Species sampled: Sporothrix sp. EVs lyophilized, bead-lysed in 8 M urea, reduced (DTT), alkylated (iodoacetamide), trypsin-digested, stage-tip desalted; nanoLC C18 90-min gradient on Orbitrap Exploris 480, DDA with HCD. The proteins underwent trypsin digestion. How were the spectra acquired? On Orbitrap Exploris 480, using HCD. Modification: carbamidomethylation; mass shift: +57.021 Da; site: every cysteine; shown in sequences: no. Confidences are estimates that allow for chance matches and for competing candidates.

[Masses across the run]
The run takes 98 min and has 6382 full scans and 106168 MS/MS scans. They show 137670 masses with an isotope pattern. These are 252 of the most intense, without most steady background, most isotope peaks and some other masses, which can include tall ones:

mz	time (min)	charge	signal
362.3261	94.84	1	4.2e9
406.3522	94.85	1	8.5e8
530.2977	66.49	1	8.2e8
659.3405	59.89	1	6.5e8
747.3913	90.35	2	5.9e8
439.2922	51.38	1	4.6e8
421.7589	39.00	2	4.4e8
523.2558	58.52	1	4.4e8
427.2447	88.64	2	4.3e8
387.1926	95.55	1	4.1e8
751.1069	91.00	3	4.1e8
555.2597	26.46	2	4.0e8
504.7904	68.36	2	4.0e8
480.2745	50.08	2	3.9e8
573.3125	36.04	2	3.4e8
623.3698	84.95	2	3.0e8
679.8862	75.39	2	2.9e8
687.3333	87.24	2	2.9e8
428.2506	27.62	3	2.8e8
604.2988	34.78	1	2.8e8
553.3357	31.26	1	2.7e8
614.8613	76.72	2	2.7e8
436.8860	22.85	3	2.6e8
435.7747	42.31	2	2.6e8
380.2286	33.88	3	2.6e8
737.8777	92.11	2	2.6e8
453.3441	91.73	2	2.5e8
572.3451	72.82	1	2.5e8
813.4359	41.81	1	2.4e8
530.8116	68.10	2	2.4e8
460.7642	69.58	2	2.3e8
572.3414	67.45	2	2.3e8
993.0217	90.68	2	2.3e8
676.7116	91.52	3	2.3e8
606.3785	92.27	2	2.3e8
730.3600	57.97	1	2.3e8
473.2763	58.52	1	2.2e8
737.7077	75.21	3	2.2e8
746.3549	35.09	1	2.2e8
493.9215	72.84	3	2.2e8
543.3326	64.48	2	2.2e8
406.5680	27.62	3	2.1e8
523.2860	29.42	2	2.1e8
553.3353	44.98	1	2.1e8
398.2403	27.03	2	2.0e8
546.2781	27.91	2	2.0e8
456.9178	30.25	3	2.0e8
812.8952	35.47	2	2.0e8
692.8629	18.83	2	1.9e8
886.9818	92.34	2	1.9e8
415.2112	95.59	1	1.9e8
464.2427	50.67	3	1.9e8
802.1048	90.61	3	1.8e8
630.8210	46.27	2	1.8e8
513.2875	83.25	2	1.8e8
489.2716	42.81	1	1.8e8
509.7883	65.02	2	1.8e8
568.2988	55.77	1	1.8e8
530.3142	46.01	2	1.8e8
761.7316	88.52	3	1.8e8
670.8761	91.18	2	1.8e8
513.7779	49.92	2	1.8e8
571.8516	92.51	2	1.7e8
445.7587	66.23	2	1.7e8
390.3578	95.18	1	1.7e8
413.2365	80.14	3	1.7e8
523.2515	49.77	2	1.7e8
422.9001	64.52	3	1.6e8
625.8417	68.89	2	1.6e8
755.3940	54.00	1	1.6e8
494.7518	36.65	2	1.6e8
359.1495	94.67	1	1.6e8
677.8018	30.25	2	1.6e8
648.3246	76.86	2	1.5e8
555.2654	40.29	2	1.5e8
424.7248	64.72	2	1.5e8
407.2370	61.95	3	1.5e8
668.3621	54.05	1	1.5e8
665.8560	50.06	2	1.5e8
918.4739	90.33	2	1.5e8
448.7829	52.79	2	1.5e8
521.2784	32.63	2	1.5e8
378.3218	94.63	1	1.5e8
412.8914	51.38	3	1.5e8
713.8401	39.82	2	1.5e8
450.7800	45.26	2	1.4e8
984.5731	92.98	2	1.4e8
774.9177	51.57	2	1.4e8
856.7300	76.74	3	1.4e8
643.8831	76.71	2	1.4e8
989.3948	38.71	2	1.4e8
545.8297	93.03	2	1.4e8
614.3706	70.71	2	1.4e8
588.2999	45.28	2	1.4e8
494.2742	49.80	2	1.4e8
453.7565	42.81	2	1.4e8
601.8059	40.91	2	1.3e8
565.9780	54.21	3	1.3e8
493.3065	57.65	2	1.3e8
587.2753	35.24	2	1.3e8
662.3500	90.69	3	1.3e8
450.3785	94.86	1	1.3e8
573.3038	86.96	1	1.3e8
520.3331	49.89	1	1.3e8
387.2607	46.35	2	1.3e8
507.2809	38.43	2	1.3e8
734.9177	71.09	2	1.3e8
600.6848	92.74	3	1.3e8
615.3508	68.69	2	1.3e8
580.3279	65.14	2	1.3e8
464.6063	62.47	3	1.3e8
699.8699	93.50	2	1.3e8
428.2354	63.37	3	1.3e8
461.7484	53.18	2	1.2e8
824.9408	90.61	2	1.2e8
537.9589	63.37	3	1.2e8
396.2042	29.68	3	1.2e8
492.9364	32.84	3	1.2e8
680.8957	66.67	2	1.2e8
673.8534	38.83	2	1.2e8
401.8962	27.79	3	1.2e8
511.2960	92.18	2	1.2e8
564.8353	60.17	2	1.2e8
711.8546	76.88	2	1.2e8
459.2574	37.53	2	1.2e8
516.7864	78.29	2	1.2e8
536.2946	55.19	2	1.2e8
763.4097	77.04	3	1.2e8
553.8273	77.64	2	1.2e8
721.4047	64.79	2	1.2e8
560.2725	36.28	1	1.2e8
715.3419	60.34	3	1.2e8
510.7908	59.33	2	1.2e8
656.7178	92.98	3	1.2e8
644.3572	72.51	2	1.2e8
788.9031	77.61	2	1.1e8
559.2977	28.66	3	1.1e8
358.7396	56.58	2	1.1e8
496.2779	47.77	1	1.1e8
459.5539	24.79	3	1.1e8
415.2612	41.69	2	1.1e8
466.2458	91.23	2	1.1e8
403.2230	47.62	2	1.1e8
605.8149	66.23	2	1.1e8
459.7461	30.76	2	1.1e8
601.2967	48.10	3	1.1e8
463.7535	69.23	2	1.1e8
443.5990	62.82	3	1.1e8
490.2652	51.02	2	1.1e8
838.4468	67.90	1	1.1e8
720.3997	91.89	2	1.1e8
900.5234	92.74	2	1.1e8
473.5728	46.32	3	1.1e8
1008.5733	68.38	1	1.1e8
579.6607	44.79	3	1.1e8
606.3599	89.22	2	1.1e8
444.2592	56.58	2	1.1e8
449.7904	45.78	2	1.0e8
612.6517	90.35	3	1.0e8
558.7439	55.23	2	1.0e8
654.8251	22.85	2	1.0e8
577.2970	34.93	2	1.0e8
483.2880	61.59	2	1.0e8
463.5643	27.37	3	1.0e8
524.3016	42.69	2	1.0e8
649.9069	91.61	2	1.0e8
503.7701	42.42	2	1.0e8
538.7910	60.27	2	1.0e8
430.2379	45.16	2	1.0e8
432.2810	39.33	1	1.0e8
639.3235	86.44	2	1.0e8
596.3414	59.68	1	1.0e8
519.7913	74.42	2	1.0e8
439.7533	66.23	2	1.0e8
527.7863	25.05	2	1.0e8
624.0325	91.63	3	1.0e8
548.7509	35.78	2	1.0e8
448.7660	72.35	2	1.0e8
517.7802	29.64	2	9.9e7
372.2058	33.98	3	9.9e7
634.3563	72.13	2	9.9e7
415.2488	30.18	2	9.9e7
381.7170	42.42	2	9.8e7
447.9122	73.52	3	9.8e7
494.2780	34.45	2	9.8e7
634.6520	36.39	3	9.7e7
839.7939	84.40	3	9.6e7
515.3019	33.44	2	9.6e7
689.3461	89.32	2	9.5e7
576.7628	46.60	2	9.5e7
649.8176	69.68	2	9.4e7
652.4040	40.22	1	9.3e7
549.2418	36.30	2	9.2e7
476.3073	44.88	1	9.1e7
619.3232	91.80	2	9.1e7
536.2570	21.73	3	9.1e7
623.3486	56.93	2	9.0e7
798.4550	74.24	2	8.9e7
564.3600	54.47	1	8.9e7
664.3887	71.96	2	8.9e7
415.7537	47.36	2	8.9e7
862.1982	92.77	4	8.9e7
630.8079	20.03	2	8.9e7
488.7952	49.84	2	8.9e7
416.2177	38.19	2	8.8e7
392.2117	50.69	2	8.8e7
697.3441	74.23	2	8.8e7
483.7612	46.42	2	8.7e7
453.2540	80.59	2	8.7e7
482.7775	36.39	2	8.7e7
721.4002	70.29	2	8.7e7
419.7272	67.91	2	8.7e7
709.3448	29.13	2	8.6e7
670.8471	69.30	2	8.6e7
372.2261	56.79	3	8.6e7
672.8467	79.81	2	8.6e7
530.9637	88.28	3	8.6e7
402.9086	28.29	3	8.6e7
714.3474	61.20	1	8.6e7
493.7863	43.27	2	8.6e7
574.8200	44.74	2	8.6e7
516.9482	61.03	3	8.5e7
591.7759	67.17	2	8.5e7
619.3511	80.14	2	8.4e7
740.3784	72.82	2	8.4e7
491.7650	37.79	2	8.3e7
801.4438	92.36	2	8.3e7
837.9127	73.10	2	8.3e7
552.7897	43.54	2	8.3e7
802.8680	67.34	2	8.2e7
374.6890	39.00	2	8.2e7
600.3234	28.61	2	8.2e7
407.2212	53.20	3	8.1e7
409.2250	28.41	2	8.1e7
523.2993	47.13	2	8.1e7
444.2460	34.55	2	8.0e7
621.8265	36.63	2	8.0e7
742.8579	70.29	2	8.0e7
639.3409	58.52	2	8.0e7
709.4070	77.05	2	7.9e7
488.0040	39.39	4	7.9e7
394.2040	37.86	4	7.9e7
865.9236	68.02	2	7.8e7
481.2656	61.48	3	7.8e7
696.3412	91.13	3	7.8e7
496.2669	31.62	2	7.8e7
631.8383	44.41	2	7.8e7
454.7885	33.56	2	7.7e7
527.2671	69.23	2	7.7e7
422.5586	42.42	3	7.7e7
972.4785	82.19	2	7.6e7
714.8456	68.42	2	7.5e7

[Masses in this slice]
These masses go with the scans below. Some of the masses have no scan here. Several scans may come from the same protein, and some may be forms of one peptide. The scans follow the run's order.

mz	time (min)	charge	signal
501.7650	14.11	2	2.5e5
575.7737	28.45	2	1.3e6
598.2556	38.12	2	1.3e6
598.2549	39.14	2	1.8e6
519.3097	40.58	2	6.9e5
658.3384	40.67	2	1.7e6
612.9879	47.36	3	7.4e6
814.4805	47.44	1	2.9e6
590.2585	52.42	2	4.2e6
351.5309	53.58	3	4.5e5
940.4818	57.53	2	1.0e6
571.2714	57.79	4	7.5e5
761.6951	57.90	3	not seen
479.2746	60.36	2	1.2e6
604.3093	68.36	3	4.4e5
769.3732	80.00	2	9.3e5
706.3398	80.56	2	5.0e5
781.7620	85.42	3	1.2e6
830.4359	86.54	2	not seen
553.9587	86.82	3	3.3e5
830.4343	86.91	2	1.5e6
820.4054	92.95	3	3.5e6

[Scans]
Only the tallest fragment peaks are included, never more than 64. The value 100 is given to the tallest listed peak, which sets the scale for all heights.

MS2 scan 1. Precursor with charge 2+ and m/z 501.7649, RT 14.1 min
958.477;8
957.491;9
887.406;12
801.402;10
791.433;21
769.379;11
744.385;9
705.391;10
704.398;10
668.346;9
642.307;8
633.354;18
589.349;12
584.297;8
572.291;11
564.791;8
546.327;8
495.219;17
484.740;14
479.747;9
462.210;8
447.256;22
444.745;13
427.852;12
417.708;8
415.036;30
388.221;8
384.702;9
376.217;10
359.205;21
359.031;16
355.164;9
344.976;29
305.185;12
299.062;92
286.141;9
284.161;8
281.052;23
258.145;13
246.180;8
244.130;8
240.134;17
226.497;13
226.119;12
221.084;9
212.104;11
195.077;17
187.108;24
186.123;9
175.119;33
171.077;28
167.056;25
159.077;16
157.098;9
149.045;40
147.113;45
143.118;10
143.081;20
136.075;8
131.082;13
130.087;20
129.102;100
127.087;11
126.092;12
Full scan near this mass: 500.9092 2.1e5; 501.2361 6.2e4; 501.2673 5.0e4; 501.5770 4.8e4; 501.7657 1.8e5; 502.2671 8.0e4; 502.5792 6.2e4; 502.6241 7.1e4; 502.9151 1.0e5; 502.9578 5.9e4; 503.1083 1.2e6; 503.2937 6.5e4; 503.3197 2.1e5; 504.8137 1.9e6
Top candidate: NPSASVAAGTK (confidence 99%)
From: 2-oxoglutarate dehydrogenase, mitochondrial (KGD1, A0ABP0D9N8, Sporothrix epigloea)
Annotation: y_1-H2O (129.102) | y_1-NH3 (130.087) | y_1 (147.113) | b_2-NH3 (195.077) | b_2 (212.104) | y_3 (305.185) | y_4 (376.217) | y_10++ (444.745) | y_5 (447.256) | y_6 (546.327) | y_7 (633.354) | y_8 (704.398) | y_9 (791.433)

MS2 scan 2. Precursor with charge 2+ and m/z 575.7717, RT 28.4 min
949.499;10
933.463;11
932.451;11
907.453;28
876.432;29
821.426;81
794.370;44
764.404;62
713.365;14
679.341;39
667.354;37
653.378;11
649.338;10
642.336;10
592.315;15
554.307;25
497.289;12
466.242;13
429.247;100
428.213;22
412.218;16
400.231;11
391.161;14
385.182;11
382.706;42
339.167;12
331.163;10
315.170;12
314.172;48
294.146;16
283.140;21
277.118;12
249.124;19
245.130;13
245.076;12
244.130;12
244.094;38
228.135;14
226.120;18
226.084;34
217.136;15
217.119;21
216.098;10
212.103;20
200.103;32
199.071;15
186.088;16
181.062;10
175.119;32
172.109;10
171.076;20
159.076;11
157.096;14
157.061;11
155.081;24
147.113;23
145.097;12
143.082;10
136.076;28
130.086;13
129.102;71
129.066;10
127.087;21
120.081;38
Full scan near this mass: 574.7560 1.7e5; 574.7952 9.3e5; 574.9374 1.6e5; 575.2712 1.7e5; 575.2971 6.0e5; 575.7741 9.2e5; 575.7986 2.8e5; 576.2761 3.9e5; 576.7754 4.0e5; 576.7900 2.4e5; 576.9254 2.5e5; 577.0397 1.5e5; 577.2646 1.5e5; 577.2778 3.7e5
Top candidate: ENLDSYPNAK (confidence 99%)
From: a variant or close relative of 2-oxoglutarate dehydrogenase, mitochondrial (KGD1, A0ABP0D9N8, Sporothrix epigloea)
Annotation: y_1-H2O (129.102) | y_1-NH3 (130.086) | immonium Y (136.076) | y_1 (147.113) | a_2 (216.098) | b_2-H2O (226.084) | b_2 (244.094) | int(PNA) (283.140) | y_3-NH3 (315.170) | b_3-H2O (339.167) | y_4-NH3 (412.218) | y_4 (429.247) | y_5 (592.315) | y_6 (679.341) | y_7 (794.370) | y_8 (907.453)

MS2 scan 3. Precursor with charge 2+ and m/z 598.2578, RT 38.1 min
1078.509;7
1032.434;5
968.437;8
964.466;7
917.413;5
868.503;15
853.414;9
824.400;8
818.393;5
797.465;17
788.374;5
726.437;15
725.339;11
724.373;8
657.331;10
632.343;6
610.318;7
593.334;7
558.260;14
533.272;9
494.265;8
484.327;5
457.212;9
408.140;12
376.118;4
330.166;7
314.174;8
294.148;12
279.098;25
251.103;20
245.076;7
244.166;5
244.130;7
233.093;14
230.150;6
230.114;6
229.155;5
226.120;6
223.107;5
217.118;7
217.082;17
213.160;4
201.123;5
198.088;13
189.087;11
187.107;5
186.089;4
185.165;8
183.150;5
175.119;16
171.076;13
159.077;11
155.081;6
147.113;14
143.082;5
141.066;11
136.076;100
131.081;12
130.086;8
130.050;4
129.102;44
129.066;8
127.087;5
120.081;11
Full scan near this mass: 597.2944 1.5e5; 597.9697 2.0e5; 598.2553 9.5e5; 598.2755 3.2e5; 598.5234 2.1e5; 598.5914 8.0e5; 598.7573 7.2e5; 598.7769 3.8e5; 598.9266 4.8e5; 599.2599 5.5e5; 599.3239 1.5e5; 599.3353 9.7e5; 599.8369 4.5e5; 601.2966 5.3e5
Top candidate: YDEMVTYM(ox)K (confidence 99%)
From: 14-3-3 domain-containing protein (SEUCBS140593_000714, A0ABP0AS69, Sporothrix eucalyptigena)
Annotation: y_1-H2O (129.102) | y_1-NH3 (130.086) | immonium Y (136.076) | y_1 (147.113) | y_2-CH4SO (230.150) | a_2 (251.103) | b_2 (279.098) | y_2 (294.148) | int(DEM) (376.118) | b_3 (408.140) | y_3 (457.212) | y_4 (558.260) | y_5-CH4SO (593.334) | y_5 (657.331) | y_6-CH4SO (724.373) | y_6 (788.374) | y_7-CH4SO (853.414) | y_7 (917.413) | y_8-CH4SO (968.437) | y_8 (1032.434)

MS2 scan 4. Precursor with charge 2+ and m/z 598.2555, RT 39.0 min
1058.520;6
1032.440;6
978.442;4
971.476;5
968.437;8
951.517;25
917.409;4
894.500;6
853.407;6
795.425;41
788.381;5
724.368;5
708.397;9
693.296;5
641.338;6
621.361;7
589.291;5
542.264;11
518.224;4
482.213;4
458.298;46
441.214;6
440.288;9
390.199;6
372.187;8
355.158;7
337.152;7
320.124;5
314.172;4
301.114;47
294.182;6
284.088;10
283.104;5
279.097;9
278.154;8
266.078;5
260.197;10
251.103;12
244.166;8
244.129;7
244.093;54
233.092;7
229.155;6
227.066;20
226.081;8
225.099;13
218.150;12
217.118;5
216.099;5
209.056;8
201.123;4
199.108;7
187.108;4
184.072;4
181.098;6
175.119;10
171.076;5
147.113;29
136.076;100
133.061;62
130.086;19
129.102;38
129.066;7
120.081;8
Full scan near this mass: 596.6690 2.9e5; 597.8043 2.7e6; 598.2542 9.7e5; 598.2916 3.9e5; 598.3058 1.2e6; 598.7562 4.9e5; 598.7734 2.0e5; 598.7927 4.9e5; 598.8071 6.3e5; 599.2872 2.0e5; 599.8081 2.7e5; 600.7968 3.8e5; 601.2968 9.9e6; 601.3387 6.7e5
The same precursor as scan 3. A modification may sit on another residue here, which would move the fragments between the two sites. The peaks in common include that scan's b_2, y_1, y_7 and y_8.
Top candidate: YDEM(ox)VTYMK (confidence 99%)
From: 14-3-3 domain-containing protein (SEUCBS140593_000714, A0ABP0AS69, Sporothrix eucalyptigena)
Annotation: y_1-H2O (129.102) | y_1-NH3 (130.086) | immonium Y (136.076) | y_1 (147.113) | a_2 (251.103) | y_2 (278.154) | b_2 (279.097) | y_3 (441.214) | y_4 (542.264) | y_5 (641.338) | y_6-CH4SO (724.368) | y_7-CH4SO (853.407) | y_7 (917.409) | y_8-CH4SO (968.437) | y_8 (1032.440)
Likely co-fragmented peptide: DQGVSSYPTIK/2 at m/z 597.80, with b_2 (244.093) | y_2 (260.197) | b_3 (301.114) | y_4 (458.298) | y_5 (621.361) | y_6 (708.397) | y_7 (795.425) | y_9 (951.517)

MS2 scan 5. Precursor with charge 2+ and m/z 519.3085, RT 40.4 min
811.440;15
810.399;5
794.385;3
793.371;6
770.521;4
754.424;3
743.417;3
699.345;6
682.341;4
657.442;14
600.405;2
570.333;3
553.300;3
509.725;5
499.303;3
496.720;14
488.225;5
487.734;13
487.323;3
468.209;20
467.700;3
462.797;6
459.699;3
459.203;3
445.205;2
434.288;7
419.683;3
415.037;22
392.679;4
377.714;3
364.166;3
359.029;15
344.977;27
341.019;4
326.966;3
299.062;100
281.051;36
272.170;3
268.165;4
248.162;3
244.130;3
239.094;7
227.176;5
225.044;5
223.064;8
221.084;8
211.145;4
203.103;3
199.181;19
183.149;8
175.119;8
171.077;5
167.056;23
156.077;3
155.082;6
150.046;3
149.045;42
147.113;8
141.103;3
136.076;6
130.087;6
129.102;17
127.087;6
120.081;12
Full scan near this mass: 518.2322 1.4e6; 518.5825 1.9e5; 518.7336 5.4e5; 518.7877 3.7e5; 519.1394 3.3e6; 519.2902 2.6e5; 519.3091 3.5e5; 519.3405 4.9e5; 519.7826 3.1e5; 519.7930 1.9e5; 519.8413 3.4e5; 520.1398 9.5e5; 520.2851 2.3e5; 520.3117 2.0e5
Top candidate: LLKEGTFTK at M+1 (confidence 70%)
From: 2-oxoglutarate dehydrogenase, mitochondrial (KGD1, A0ABP0D9N8, Sporothrix epigloea), if the peptide is right
Annotation: immonium F (120.081) | y_1-H2O (129.102) | y_1-NH3 (130.087) | y_1 (147.113) | a_2 (199.181) | b_2 (227.176) | y_2 (248.162) | y_5 (553.300) | y_6 (682.341)

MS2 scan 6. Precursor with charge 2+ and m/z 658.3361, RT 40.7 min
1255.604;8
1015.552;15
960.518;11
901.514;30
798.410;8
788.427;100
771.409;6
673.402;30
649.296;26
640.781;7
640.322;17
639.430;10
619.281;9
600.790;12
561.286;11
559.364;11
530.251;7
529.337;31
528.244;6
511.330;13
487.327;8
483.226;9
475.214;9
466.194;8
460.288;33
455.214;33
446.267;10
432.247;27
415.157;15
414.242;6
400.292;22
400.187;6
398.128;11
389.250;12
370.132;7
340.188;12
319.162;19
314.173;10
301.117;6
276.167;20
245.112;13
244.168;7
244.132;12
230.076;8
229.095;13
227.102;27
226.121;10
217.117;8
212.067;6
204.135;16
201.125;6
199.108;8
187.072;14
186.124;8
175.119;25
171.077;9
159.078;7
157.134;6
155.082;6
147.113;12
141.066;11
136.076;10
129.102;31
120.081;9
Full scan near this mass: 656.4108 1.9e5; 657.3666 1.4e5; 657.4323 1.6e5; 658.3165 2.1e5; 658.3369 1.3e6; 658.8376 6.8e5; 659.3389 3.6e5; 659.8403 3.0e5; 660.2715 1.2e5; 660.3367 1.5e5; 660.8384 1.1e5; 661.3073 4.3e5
Top candidate: ADNNIDNVAITR (confidence 99%)
From: a variant or close relative of 2-oxoglutarate dehydrogenase, mitochondrial (KGD1, A0ABP0D9N8, Sporothrix epigloea)
Annotation: a_2 (159.078) | y_1 (175.119) | b_2 (187.072) | y_2 (276.167) | b_3 (301.117) | y_3 (389.250) | b_4-NH3 (398.128) | b_4 (415.157) | y_4 (460.288) | b_5 (528.244) | y_5 (559.364) | y_6 (673.402) | y_7-NH3 (771.409) | y_7 (788.427) | y_8 (901.514) | y_9 (1015.552)

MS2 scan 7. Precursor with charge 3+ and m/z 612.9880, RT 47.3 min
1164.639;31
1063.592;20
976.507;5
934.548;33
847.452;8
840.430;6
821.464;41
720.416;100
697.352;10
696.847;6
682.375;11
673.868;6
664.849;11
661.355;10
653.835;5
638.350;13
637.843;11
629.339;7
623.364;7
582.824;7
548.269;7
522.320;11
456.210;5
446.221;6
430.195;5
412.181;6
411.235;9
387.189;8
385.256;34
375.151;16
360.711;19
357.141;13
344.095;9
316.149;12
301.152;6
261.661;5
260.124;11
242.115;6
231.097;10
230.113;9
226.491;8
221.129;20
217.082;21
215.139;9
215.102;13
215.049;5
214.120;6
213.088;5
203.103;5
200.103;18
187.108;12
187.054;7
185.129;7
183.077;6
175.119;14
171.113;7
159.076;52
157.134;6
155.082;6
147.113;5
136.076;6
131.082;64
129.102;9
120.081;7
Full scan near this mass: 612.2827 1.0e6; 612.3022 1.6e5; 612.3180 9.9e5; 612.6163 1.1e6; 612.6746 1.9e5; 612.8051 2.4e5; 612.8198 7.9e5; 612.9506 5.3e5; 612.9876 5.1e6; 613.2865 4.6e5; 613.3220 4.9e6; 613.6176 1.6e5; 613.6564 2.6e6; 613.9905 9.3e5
Top candidate: SATDVAQTELTPTHPIR (confidence 99%)
From: 14-3-3 domain-containing protein (SEUCBS140593_000714, A0ABP0AS69, Sporothrix eucalyptigena)
Annotation: a_2 (131.082) | b_2 (159.076) | int(VA) (171.113) | y_1 (175.119) | int(DV-CO) (187.108) | int(AQ) (200.103) | int(TE-CO) (203.103) | int(TE-H2O) (213.088) | int(DV) (215.102) | int(LT) (215.139) | int(TD) (217.082) | int(QT) (230.113) | int(TE) (231.097) | b_3-H2O (242.115) | b_3 (260.124) | y_4++ (261.661) | int(AQT) (301.152) | int(TDV) (316.149) | b_4-H2O (357.141) | y_6++ (360.711) | b_4 (375.151) | y_3 (385.256) | int(ATDV) (387.189) | y_7++ (411.235) | int(AQTE) (430.195) | b_5-H2O (456.210) | y_4 (522.320) | y_10++ (582.824) | y_5 (623.364) | y_11-H2O++ (637.843) | y_11-H2O++ 13C (638.350) | y_12++ (682.375) | y_6 (720.416) | y_7 (821.464) | y_8 (934.548) | y_9 (1063.592) | y_10 (1164.639)

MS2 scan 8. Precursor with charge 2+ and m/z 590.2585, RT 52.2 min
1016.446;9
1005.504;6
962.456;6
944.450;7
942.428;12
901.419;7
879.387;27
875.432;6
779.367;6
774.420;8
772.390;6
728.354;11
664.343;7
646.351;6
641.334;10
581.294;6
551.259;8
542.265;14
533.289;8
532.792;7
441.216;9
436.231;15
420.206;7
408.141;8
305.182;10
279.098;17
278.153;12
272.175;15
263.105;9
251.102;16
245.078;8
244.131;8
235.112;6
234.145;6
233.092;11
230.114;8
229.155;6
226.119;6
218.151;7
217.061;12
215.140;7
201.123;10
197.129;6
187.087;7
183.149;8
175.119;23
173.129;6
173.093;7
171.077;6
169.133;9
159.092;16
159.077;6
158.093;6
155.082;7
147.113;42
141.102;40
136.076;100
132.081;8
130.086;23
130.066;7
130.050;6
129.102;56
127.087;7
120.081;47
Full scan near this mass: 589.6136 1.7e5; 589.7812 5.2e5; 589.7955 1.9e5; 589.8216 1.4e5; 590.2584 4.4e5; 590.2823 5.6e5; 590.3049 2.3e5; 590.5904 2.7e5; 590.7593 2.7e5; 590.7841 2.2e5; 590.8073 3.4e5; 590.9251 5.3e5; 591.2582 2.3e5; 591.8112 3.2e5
Against scan 4, the neutral mass is about 15.99 Da lighter. Recurring here: scan 4's b_2, y_1, y_2, y_3, y_4 and y_5. Shifted by that mass: that scan's y_7 to 901.419, y_8 to 1016.446.
Top candidate: YDEMVTYMK (confidence 99%)
From: 14-3-3 domain-containing protein (SEUCBS140593_000714, A0ABP0AS69, Sporothrix eucalyptigena)
Annotation: y_1-H2O (129.102) | y_1-NH3 (130.086) | immonium Y (136.076) | y_1 (147.113) | a_2 (251.102) | y_2 (278.153) | b_2 (279.098) | b_3 (408.141) | y_3 (441.216) | y_4 (542.265) | y_5 (641.334) | y_7 (901.419) | y_8 (1016.446)

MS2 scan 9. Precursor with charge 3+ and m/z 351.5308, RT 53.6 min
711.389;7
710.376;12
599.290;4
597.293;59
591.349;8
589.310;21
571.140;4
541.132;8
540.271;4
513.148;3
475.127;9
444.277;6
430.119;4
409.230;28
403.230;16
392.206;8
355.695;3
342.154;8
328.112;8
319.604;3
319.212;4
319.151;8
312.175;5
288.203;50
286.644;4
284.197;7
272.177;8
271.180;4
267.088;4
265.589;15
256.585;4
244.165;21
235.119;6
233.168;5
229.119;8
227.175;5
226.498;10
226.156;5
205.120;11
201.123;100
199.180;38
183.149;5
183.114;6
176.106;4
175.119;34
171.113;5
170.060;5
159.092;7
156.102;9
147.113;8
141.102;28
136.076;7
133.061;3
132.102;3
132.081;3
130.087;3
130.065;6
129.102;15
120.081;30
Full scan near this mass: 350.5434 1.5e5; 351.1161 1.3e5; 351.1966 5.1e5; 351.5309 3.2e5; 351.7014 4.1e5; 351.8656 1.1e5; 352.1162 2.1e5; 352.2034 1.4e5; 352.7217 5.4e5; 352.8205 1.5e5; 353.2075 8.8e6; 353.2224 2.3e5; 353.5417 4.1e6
Top candidate: DIIIGMPHR at M+1 (confidence 99%)
From: 2-oxoglutarate dehydrogenase, mitochondrial (KGD1, A0ABP0D9N8, Sporothrix epigloea)
Annotation: y_1 (175.119) | a_2 (201.123) | y_3++ (205.120) | b_2 (229.119) | int(IIG) (284.197) | y_2 (312.175) | y_6++ (355.695) | y_3-NH3 (392.206) | y_3 (409.230) | y_4 (540.271) | y_5 (597.293) | y_6 (710.376)

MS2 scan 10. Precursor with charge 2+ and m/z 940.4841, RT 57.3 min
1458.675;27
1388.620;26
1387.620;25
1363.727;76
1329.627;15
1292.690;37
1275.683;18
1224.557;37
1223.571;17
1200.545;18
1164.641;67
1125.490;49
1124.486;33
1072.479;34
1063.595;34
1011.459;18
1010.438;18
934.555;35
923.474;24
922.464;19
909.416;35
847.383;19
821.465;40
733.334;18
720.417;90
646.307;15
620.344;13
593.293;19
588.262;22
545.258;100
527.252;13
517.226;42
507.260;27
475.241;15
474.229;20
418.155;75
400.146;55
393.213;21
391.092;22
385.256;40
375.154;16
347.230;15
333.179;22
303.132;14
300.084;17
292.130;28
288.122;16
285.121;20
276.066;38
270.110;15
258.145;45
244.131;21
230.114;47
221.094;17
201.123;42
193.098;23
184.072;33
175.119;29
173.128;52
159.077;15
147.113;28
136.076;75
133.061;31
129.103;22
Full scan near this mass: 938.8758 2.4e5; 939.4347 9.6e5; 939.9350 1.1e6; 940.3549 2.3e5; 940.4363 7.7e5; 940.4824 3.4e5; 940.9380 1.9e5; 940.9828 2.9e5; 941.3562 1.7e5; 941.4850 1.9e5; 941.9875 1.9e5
Against scan 7, this peptide measures about 43.01 Da heavier. The peaks in common include scan 7's y_1, y_3, y_6, y_7, y_8, y_9 and y_10. Shifted by that mass: scan 7's b_3 to 303.132, b_4 to 418.155.
Top candidate: (carb)-SATDVAQTELTPTHPIR (confidence 90%)
From: 14-3-3 domain-containing protein (SEUCBS140593_000714, A0ABP0AS69, Sporothrix eucalyptigena)
Annotation: y_1 (175.119) | b_2-H2O (184.072) | b_3-H2O (285.121) | b_3 (303.132) | y_3 (385.256) | b_4-H2O (400.146) | b_4 (418.155) | b_5 (517.226) | b_6 (588.262) | y_6 (720.417) | y_7 (821.465) | y_8 (934.555) | y_9 (1063.595) | y_10 (1164.641) | y_11-NH3 (1275.683) | y_11 (1292.690) | y_12 (1363.727)

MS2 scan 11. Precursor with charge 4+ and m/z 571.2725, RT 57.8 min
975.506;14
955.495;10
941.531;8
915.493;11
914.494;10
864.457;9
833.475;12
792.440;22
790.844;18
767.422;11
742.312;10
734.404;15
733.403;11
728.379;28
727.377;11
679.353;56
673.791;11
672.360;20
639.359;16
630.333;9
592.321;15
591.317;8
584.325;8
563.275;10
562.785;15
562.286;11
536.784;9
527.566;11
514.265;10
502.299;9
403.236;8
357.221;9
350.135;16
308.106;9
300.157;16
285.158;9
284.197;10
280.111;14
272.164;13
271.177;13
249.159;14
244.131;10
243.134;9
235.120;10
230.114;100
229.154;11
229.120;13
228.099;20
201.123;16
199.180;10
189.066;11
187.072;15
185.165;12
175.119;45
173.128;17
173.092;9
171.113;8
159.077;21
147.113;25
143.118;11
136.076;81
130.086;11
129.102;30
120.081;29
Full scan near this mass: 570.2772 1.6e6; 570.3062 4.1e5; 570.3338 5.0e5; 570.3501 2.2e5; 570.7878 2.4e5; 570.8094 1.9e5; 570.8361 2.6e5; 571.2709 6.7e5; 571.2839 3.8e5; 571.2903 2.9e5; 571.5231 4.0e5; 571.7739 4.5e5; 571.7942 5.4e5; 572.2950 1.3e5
Top candidate: TGLVMSLPHGYDGQGPEHSSGR (confidence 90%)
From: 2-oxoglutarate dehydrogenase, mitochondrial (KGD1, A0ABP0D9N8, Sporothrix epigloea)
Annotation: immonium Y (136.076) | b_2 (159.077) | y_1 (175.119) | b_3 (272.164) | y_15+++ (527.566) | y_13++ (673.791) | y_14++ (742.312) | y_15++ (790.844) | b_10-H2O (975.506)

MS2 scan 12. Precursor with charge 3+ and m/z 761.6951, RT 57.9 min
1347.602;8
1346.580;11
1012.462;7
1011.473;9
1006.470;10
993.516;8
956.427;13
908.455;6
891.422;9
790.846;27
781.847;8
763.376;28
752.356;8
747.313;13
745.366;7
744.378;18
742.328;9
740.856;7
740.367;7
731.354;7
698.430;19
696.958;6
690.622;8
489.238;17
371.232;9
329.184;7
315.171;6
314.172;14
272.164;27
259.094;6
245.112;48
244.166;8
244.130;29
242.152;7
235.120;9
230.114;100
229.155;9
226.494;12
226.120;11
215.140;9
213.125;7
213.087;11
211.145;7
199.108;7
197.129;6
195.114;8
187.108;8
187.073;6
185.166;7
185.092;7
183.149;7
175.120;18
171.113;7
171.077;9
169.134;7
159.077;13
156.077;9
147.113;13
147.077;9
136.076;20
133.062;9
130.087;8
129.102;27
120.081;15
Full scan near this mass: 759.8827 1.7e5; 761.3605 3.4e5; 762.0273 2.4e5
Top candidate: TGLVMSLPHGYDGQGPEHSSGR at M+1 (confidence 90%)
From: 2-oxoglutarate dehydrogenase, mitochondrial (KGD1, A0ABP0D9N8, Sporothrix epigloea)
Annotation: immonium Y (136.076) | b_2 (159.077) | y_1 (175.120) | a_3 (244.166) | b_3 (272.164) | b_4 (371.232) | y_14++ (742.328) | y_15-H2O++ (781.847) | y_15++ (790.846) | y_18++ (956.427) | b_10 (993.516) | y_10 (1011.473) | y_13 (1346.580)

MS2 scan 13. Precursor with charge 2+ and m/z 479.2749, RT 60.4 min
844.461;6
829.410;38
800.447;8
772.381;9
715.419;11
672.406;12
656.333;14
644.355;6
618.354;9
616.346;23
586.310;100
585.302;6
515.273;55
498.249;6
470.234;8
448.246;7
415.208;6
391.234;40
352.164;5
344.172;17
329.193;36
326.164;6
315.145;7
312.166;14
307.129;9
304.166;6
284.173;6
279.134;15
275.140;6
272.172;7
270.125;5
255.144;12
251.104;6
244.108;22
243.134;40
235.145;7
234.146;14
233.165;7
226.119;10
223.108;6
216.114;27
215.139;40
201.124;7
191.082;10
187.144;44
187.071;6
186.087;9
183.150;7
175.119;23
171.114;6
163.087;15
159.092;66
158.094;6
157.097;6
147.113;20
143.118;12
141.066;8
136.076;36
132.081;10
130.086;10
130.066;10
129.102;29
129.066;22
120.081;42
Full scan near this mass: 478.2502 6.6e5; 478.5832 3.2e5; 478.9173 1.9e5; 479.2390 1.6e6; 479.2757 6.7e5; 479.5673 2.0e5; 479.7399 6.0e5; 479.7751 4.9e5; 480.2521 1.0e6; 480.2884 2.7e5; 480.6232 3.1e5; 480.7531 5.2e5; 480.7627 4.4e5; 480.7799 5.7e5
Top candidate: IEVPQPFK (confidence 95%)
From: 2-oxoglutarate dehydrogenase, mitochondrial (KGD1, A0ABP0D9N8, Sporothrix epigloea)
Annotation: immonium F (120.081) | y_1-H2O (129.102) | y_1-NH3 (130.086) | y_1 (147.113) | a_2 (215.139) | b_2 (243.134) | y_3 (391.234) | y_5 (616.346) | y_6 (715.419) | y_7 (844.461)

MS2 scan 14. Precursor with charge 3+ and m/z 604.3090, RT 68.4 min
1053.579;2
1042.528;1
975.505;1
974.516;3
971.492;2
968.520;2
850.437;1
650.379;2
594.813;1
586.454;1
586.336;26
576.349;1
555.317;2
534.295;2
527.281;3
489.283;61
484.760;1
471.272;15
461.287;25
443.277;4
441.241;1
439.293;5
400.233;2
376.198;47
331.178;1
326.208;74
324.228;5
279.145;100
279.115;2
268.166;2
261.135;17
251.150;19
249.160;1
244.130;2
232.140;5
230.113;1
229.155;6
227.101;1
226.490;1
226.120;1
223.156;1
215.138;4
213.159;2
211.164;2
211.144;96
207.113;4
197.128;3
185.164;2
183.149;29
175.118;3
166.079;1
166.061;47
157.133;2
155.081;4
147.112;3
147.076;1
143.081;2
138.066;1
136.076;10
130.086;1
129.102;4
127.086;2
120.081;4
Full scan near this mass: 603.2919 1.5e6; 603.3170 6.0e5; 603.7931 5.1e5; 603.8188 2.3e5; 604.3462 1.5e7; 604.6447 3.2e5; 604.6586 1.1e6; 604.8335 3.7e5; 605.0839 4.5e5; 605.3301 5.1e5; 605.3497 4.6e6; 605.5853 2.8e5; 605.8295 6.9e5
Top candidate: no peptide assigned

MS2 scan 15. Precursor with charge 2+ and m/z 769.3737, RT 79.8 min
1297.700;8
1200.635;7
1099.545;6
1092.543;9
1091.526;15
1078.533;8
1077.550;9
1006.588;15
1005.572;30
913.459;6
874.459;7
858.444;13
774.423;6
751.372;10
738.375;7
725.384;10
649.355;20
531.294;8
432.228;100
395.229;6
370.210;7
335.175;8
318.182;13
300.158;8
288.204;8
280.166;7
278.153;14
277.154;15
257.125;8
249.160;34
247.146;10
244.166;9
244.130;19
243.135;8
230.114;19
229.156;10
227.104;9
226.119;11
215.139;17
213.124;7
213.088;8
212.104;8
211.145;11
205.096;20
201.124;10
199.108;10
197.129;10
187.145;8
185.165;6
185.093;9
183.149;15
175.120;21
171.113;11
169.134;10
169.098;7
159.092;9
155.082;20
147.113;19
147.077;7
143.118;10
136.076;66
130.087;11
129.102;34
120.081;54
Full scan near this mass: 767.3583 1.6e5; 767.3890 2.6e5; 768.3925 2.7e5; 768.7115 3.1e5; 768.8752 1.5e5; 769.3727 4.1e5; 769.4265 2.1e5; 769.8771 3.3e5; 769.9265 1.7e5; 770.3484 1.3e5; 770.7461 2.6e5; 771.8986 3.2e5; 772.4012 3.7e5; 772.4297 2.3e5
Top candidate: FGLEGCETLVPGMK (confidence 99%)
From: 2-oxoglutarate dehydrogenase, mitochondrial (KGD1, A0ABP0D9N8, Sporothrix epigloea)
Annotation: immonium F (120.081) | y_1-H2O (129.102) | y_1-NH3 (130.087) | y_1 (147.113) | b_2 (205.096) | y_2 (278.153) | int(GLE) (300.158) | b_3 (318.182) | y_3 (335.175) | y_4 (432.228) | y_5 (531.294) | y_8 (874.459) | y_10 (1091.526)

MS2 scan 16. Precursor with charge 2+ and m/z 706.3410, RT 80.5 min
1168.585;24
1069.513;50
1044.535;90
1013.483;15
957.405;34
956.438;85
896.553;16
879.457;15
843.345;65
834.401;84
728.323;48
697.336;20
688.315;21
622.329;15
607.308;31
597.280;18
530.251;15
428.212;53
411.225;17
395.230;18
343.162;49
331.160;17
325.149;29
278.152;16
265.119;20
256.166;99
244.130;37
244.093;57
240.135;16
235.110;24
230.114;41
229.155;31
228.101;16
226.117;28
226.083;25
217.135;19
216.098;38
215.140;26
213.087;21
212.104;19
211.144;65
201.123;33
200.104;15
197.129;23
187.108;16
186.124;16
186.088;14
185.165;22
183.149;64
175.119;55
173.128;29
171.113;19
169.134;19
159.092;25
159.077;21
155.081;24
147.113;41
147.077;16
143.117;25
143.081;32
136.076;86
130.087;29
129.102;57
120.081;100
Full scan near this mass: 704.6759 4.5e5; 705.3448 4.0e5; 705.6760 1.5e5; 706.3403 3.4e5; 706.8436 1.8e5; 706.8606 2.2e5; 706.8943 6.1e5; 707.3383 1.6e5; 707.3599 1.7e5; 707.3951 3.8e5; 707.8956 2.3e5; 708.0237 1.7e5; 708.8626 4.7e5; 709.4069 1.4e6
Top candidate: QDVIIDMVCYR (confidence 99%)
From: 2-oxoglutarate dehydrogenase, mitochondrial (KGD1, A0ABP0D9N8, Sporothrix epigloea)
Annotation: immonium Y (136.076) | y_1 (175.119) | a_2 (216.098) | b_2-H2O (226.083) | b_2 (244.093) | b_3-H2O (325.149) | b_3 (343.162) | y_4 (597.280) | precursor-H2O++ (697.336) | y_5 (728.323) | y_6 (843.345) | y_7 (956.438) | y_8 (1069.513) | y_9 (1168.585)

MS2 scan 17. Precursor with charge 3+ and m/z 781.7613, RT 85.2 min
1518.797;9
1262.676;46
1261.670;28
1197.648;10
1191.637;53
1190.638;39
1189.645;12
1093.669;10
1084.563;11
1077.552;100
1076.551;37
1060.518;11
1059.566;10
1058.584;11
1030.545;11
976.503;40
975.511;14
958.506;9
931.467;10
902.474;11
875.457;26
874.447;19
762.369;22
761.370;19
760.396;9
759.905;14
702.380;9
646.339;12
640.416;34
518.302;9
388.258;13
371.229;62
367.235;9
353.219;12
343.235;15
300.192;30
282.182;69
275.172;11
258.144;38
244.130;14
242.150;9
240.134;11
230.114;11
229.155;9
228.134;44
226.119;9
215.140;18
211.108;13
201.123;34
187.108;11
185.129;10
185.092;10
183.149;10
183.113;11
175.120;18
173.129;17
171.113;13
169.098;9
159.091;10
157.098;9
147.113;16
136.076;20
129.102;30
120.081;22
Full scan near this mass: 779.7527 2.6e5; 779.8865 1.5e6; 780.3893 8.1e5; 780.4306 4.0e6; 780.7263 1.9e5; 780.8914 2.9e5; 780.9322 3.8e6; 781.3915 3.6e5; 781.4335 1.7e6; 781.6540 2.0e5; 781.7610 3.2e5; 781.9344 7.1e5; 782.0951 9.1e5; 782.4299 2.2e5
Top candidate: VQLSLVANPSHLEAEDPVVLGR (confidence 90%)
From: 2-oxoglutarate dehydrogenase, mitochondrial (KGD1, A0ABP0D9N8, Sporothrix epigloea)
Annotation: y_1 (175.120) | b_2-NH3 (211.108) | b_2 (228.134) | y_6 (640.416) | y_13-H2O++ (702.380) | y_14++ (759.905) | y_18++ (958.506) | y_20++ (1058.584) | y_10 (1084.563) | y_11 (1197.648) | y_14 (1518.797)
Likely co-fragmented peptide: LSVAITTLDEELQK/2 at m/z 780.43, with y_1 (147.113) | b_2 (201.123) | y_2 (275.172) | b_3 (300.192) | b_4 (371.229) | y_3 (388.258) | y_5 (646.339) | y_6 (761.370) | y_9 (1076.551)

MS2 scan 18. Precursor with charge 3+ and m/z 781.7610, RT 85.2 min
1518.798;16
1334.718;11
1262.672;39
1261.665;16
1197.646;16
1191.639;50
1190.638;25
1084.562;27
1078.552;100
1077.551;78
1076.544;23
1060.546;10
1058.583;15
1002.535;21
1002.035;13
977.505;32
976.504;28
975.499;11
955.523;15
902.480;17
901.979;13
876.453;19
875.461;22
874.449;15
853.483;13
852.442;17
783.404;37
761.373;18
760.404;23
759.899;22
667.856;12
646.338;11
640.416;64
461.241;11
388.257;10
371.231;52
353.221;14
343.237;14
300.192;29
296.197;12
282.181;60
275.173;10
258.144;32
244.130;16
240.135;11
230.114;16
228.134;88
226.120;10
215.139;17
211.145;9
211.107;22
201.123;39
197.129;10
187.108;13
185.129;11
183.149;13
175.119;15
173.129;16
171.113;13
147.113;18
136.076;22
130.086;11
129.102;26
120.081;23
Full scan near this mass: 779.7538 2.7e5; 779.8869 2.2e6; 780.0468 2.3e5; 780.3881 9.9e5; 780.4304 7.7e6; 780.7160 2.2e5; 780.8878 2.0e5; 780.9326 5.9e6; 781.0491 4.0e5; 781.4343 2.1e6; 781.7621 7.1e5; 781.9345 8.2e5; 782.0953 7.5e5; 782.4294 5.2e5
Same precursor as scan 17 and at about the same time. Recurring here: that scan's b_2, y_1, y_6, y_10, y_11, y_14, y_14++ and y_20++.
Top candidate: VQLSLVANPSHLEAEDPVVLGR (confidence 90%)
From: 2-oxoglutarate dehydrogenase, mitochondrial (KGD1, A0ABP0D9N8, Sporothrix epigloea)
Annotation: y_1 (175.119) | b_2-NH3 (211.107) | b_2 (228.134) | int(PVV) (296.197) | y_6 (640.416) | y_12++ (667.856) | y_14++ (759.899) | y_14++ 13C (760.404) | b_16++ (852.442) | y_17++ (901.979) | y_17++ 13C (902.480) | y_9 (955.523) | y_19++ (1002.035) | y_19++ 13C (1002.535) | y_20++ (1058.583) | y_10 (1084.562) | y_11 (1197.646) | y_12 (1334.718) | y_14 (1518.798)
Likely co-fragmented peptide: LSVAITTLDEELQK/2 at m/z 780.43, with y_1 (147.113) | b_2 (201.123) | y_2 (275.173) | b_3 (300.192) | b_4 (371.231) | y_3 (388.257) | y_5 (646.338) | y_6 (761.373) | y_7 (874.449) | y_8 (975.499) | y_9 (1076.544)

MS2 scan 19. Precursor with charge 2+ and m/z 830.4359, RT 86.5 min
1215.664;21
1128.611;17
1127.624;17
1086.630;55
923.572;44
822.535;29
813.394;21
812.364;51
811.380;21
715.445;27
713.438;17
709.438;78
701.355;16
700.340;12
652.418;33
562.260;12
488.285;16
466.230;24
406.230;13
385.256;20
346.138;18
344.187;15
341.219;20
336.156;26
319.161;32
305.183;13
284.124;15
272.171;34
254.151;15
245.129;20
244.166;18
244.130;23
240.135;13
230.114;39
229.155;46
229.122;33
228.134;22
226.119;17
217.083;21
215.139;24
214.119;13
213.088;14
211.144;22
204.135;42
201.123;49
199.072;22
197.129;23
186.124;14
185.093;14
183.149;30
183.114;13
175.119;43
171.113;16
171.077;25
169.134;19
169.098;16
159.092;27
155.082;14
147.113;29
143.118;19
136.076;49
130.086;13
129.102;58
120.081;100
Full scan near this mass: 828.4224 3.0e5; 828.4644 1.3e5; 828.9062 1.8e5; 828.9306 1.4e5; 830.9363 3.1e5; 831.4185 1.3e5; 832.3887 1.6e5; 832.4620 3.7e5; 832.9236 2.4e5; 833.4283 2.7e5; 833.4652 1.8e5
Top candidate: DLDTEYTLGPGILPR (confidence 99%)
From: 2-oxoglutarate dehydrogenase, mitochondrial (KGD1, A0ABP0D9N8, Sporothrix epigloea)
Annotation: immonium Y (136.076) | y_1 (175.119) | a_2 (201.123) | b_2 (229.122) | y_2 (272.171) | y_3 (385.256) | y_6 (652.418) | y_7 (709.438) | y_8 (822.535) | y_9 (923.572) | y_10 (1086.630) | y_11 (1215.664)

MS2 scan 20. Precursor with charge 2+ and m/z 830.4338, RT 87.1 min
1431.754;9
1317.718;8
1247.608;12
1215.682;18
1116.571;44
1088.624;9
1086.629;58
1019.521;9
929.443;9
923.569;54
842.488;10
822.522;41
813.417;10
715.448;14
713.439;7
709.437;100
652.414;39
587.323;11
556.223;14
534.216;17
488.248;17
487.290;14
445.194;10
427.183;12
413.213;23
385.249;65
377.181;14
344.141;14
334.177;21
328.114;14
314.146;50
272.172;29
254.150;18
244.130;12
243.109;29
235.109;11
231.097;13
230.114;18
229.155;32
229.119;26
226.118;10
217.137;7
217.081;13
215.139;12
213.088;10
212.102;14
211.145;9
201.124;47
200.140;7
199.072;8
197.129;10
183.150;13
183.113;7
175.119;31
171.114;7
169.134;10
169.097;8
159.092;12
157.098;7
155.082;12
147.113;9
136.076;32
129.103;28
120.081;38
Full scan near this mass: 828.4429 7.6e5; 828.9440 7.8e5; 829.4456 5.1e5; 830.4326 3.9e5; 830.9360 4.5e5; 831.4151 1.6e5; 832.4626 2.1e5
The same precursor as scan 19. Shared peaks include that scan's y_1, y_2, y_6, y_7, y_8, y_9, y_10 and y_11.
Top candidate: DLDTEYTLGPGILPR (confidence 99%)
From: 2-oxoglutarate dehydrogenase, mitochondrial (KGD1, A0ABP0D9N8, Sporothrix epigloea)
Annotation: immonium Y (136.076) | int(GP) (155.082) | int(LG) (171.114) | y_1 (175.119) | int(LP-CO) (183.150) | int(TL-H2O) (197.129) | int(DT-H2O) (199.072) | a_2 (201.124) | int(LP) (211.145) | int(GPG) (212.102) | int(TE-H2O) (213.088) | int(TL) (215.139) | int(DT) (217.081) | b_2 (229.119) | int(TE) (231.097) | y_2 (272.172) | b_3 (344.141) | b_4-H2O (427.183) | b_4 (445.194) | b_5-H2O (556.223) | y_6 (652.414) | y_7 (709.437) | y_8 (822.522) | y_9 (923.569) | y_10 (1086.629) | y_11 (1215.682) | y_13 (1431.754)

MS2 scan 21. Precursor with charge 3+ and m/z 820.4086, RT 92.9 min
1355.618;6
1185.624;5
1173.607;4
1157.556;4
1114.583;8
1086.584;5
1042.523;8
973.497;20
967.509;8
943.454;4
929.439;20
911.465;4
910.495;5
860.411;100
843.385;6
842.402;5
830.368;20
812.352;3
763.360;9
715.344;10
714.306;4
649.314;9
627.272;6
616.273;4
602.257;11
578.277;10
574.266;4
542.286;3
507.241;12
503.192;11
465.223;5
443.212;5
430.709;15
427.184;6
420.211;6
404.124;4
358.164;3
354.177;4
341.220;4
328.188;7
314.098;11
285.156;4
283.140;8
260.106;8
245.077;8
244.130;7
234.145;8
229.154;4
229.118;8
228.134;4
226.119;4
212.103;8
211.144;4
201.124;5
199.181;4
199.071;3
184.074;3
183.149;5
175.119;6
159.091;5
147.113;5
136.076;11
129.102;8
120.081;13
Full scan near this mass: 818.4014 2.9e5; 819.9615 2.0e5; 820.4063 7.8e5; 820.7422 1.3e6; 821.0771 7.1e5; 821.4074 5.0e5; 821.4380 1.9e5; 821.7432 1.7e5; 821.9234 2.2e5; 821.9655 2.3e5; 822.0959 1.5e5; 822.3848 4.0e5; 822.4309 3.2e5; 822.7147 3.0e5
Top candidate: VCQDVLDVLDESLIPNAASGESK (confidence 99%)
From: 14-3-3 domain-containing protein (SEUCBS140593_000714, A0ABP0AS69, Sporothrix eucalyptigena)
Annotation: y_1-H2O (129.102) | y_1 (147.113) | int(IP-CO) (183.149) | int(SL) (201.124) | int(IP) (211.144) | int(PN) (212.103) | int(LD) (229.118) | y_2 (234.145) | int(DE) (245.077) | b_2 (260.106) | int(PNA) (283.140) | int(DVL) (328.188) | int(PNAA) (354.177) | int(LDE) (358.164) | int(CQD) (404.124) | y_4 (420.211) | y_9++ (430.709) | int(DVLD) (443.212) | b_4 (503.192) | y_5 (507.241) | a_5 (574.266) | y_6 (578.277) | b_5 (602.257) | y_7 (649.314) | b_6 (715.344) | y_8 (763.360) | b_7-H2O (812.352) | b_7 (830.368) | y_9-H2O (842.402) | y_9-NH3 (843.385) | y_9 (860.411) | b_8 (929.439) | y_10 (973.497) | b_9 (1042.523) | y_11 (1086.584) | b_10 (1157.556) | y_12 (1173.607) | b_12-H2O (1355.618)

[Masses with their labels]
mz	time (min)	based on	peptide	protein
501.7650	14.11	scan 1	NPSASVAAGTK	KGD1
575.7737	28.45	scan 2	ENLDSYPNAK	a variant or close relative of KGD1
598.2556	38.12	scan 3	YDEMVTYM(ox)K	14-3-3 domain-containing protein (A0ABP0AS69)
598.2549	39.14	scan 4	YDEM(ox)VTYMK	14-3-3 domain-containing protein (A0ABP0AS69)
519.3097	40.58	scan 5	LLKEGTFTK at M+1 (uncertain)	KGD1, if the peptide is right
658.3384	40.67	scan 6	ADNNIDNVAITR	a variant or close relative of KGD1
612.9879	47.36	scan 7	SATDVAQTELTPTHPIR	14-3-3 domain-containing protein (A0ABP0AS69)
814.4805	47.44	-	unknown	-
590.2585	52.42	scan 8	YDEMVTYMK	14-3-3 domain-containing protein (A0ABP0AS69)
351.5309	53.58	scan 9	DIIIGMPHR at M+1	KGD1
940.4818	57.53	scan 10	(carb)-SATDVAQTELTPTHPIR	14-3-3 domain-containing protein (A0ABP0AS69)
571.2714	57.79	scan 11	TGLVMSLPHGYDGQGPEHSSGR	KGD1
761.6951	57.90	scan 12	TGLVMSLPHGYDGQGPEHSSGR at M+1	KGD1
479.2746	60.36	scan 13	IEVPQPFK	KGD1
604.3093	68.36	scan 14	unknown	-
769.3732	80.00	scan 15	FGLEGCETLVPGMK	KGD1
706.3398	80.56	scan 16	QDVIIDMVCYR	KGD1
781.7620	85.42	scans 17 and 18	VQLSLVANPSHLEAEDPVVLGR	KGD1
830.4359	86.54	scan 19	DLDTEYTLGPGILPR	KGD1
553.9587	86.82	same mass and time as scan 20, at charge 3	DLDTEYTLGPGILPR	KGD1
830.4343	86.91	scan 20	DLDTEYTLGPGILPR	KGD1
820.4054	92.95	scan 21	VCQDVLDVLDESLIPNAASGESK	14-3-3 domain-containing protein (A0ABP0AS69)

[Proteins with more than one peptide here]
- Scans 1, 2, 6, 9, 11, 12, 13, 15, 16, 17, 18, 19 and 20: 10 peptides of 2-oxoglutarate dehydrogenase, mitochondrial (KGD1, A0ABP0D9N8, Sporothrix epigloea) or of its close relatives. Scan 5 may belong here too.
- Scans 3, 4, 7, 8, 10 and 21: 3 peptides of 14-3-3 domain-containing protein (SEUCBS140593_000714, A0ABP0AS69, Sporothrix eucalyptigena). These scans cover residues 23-31, 99-121 and 157-173 of its 277 residues.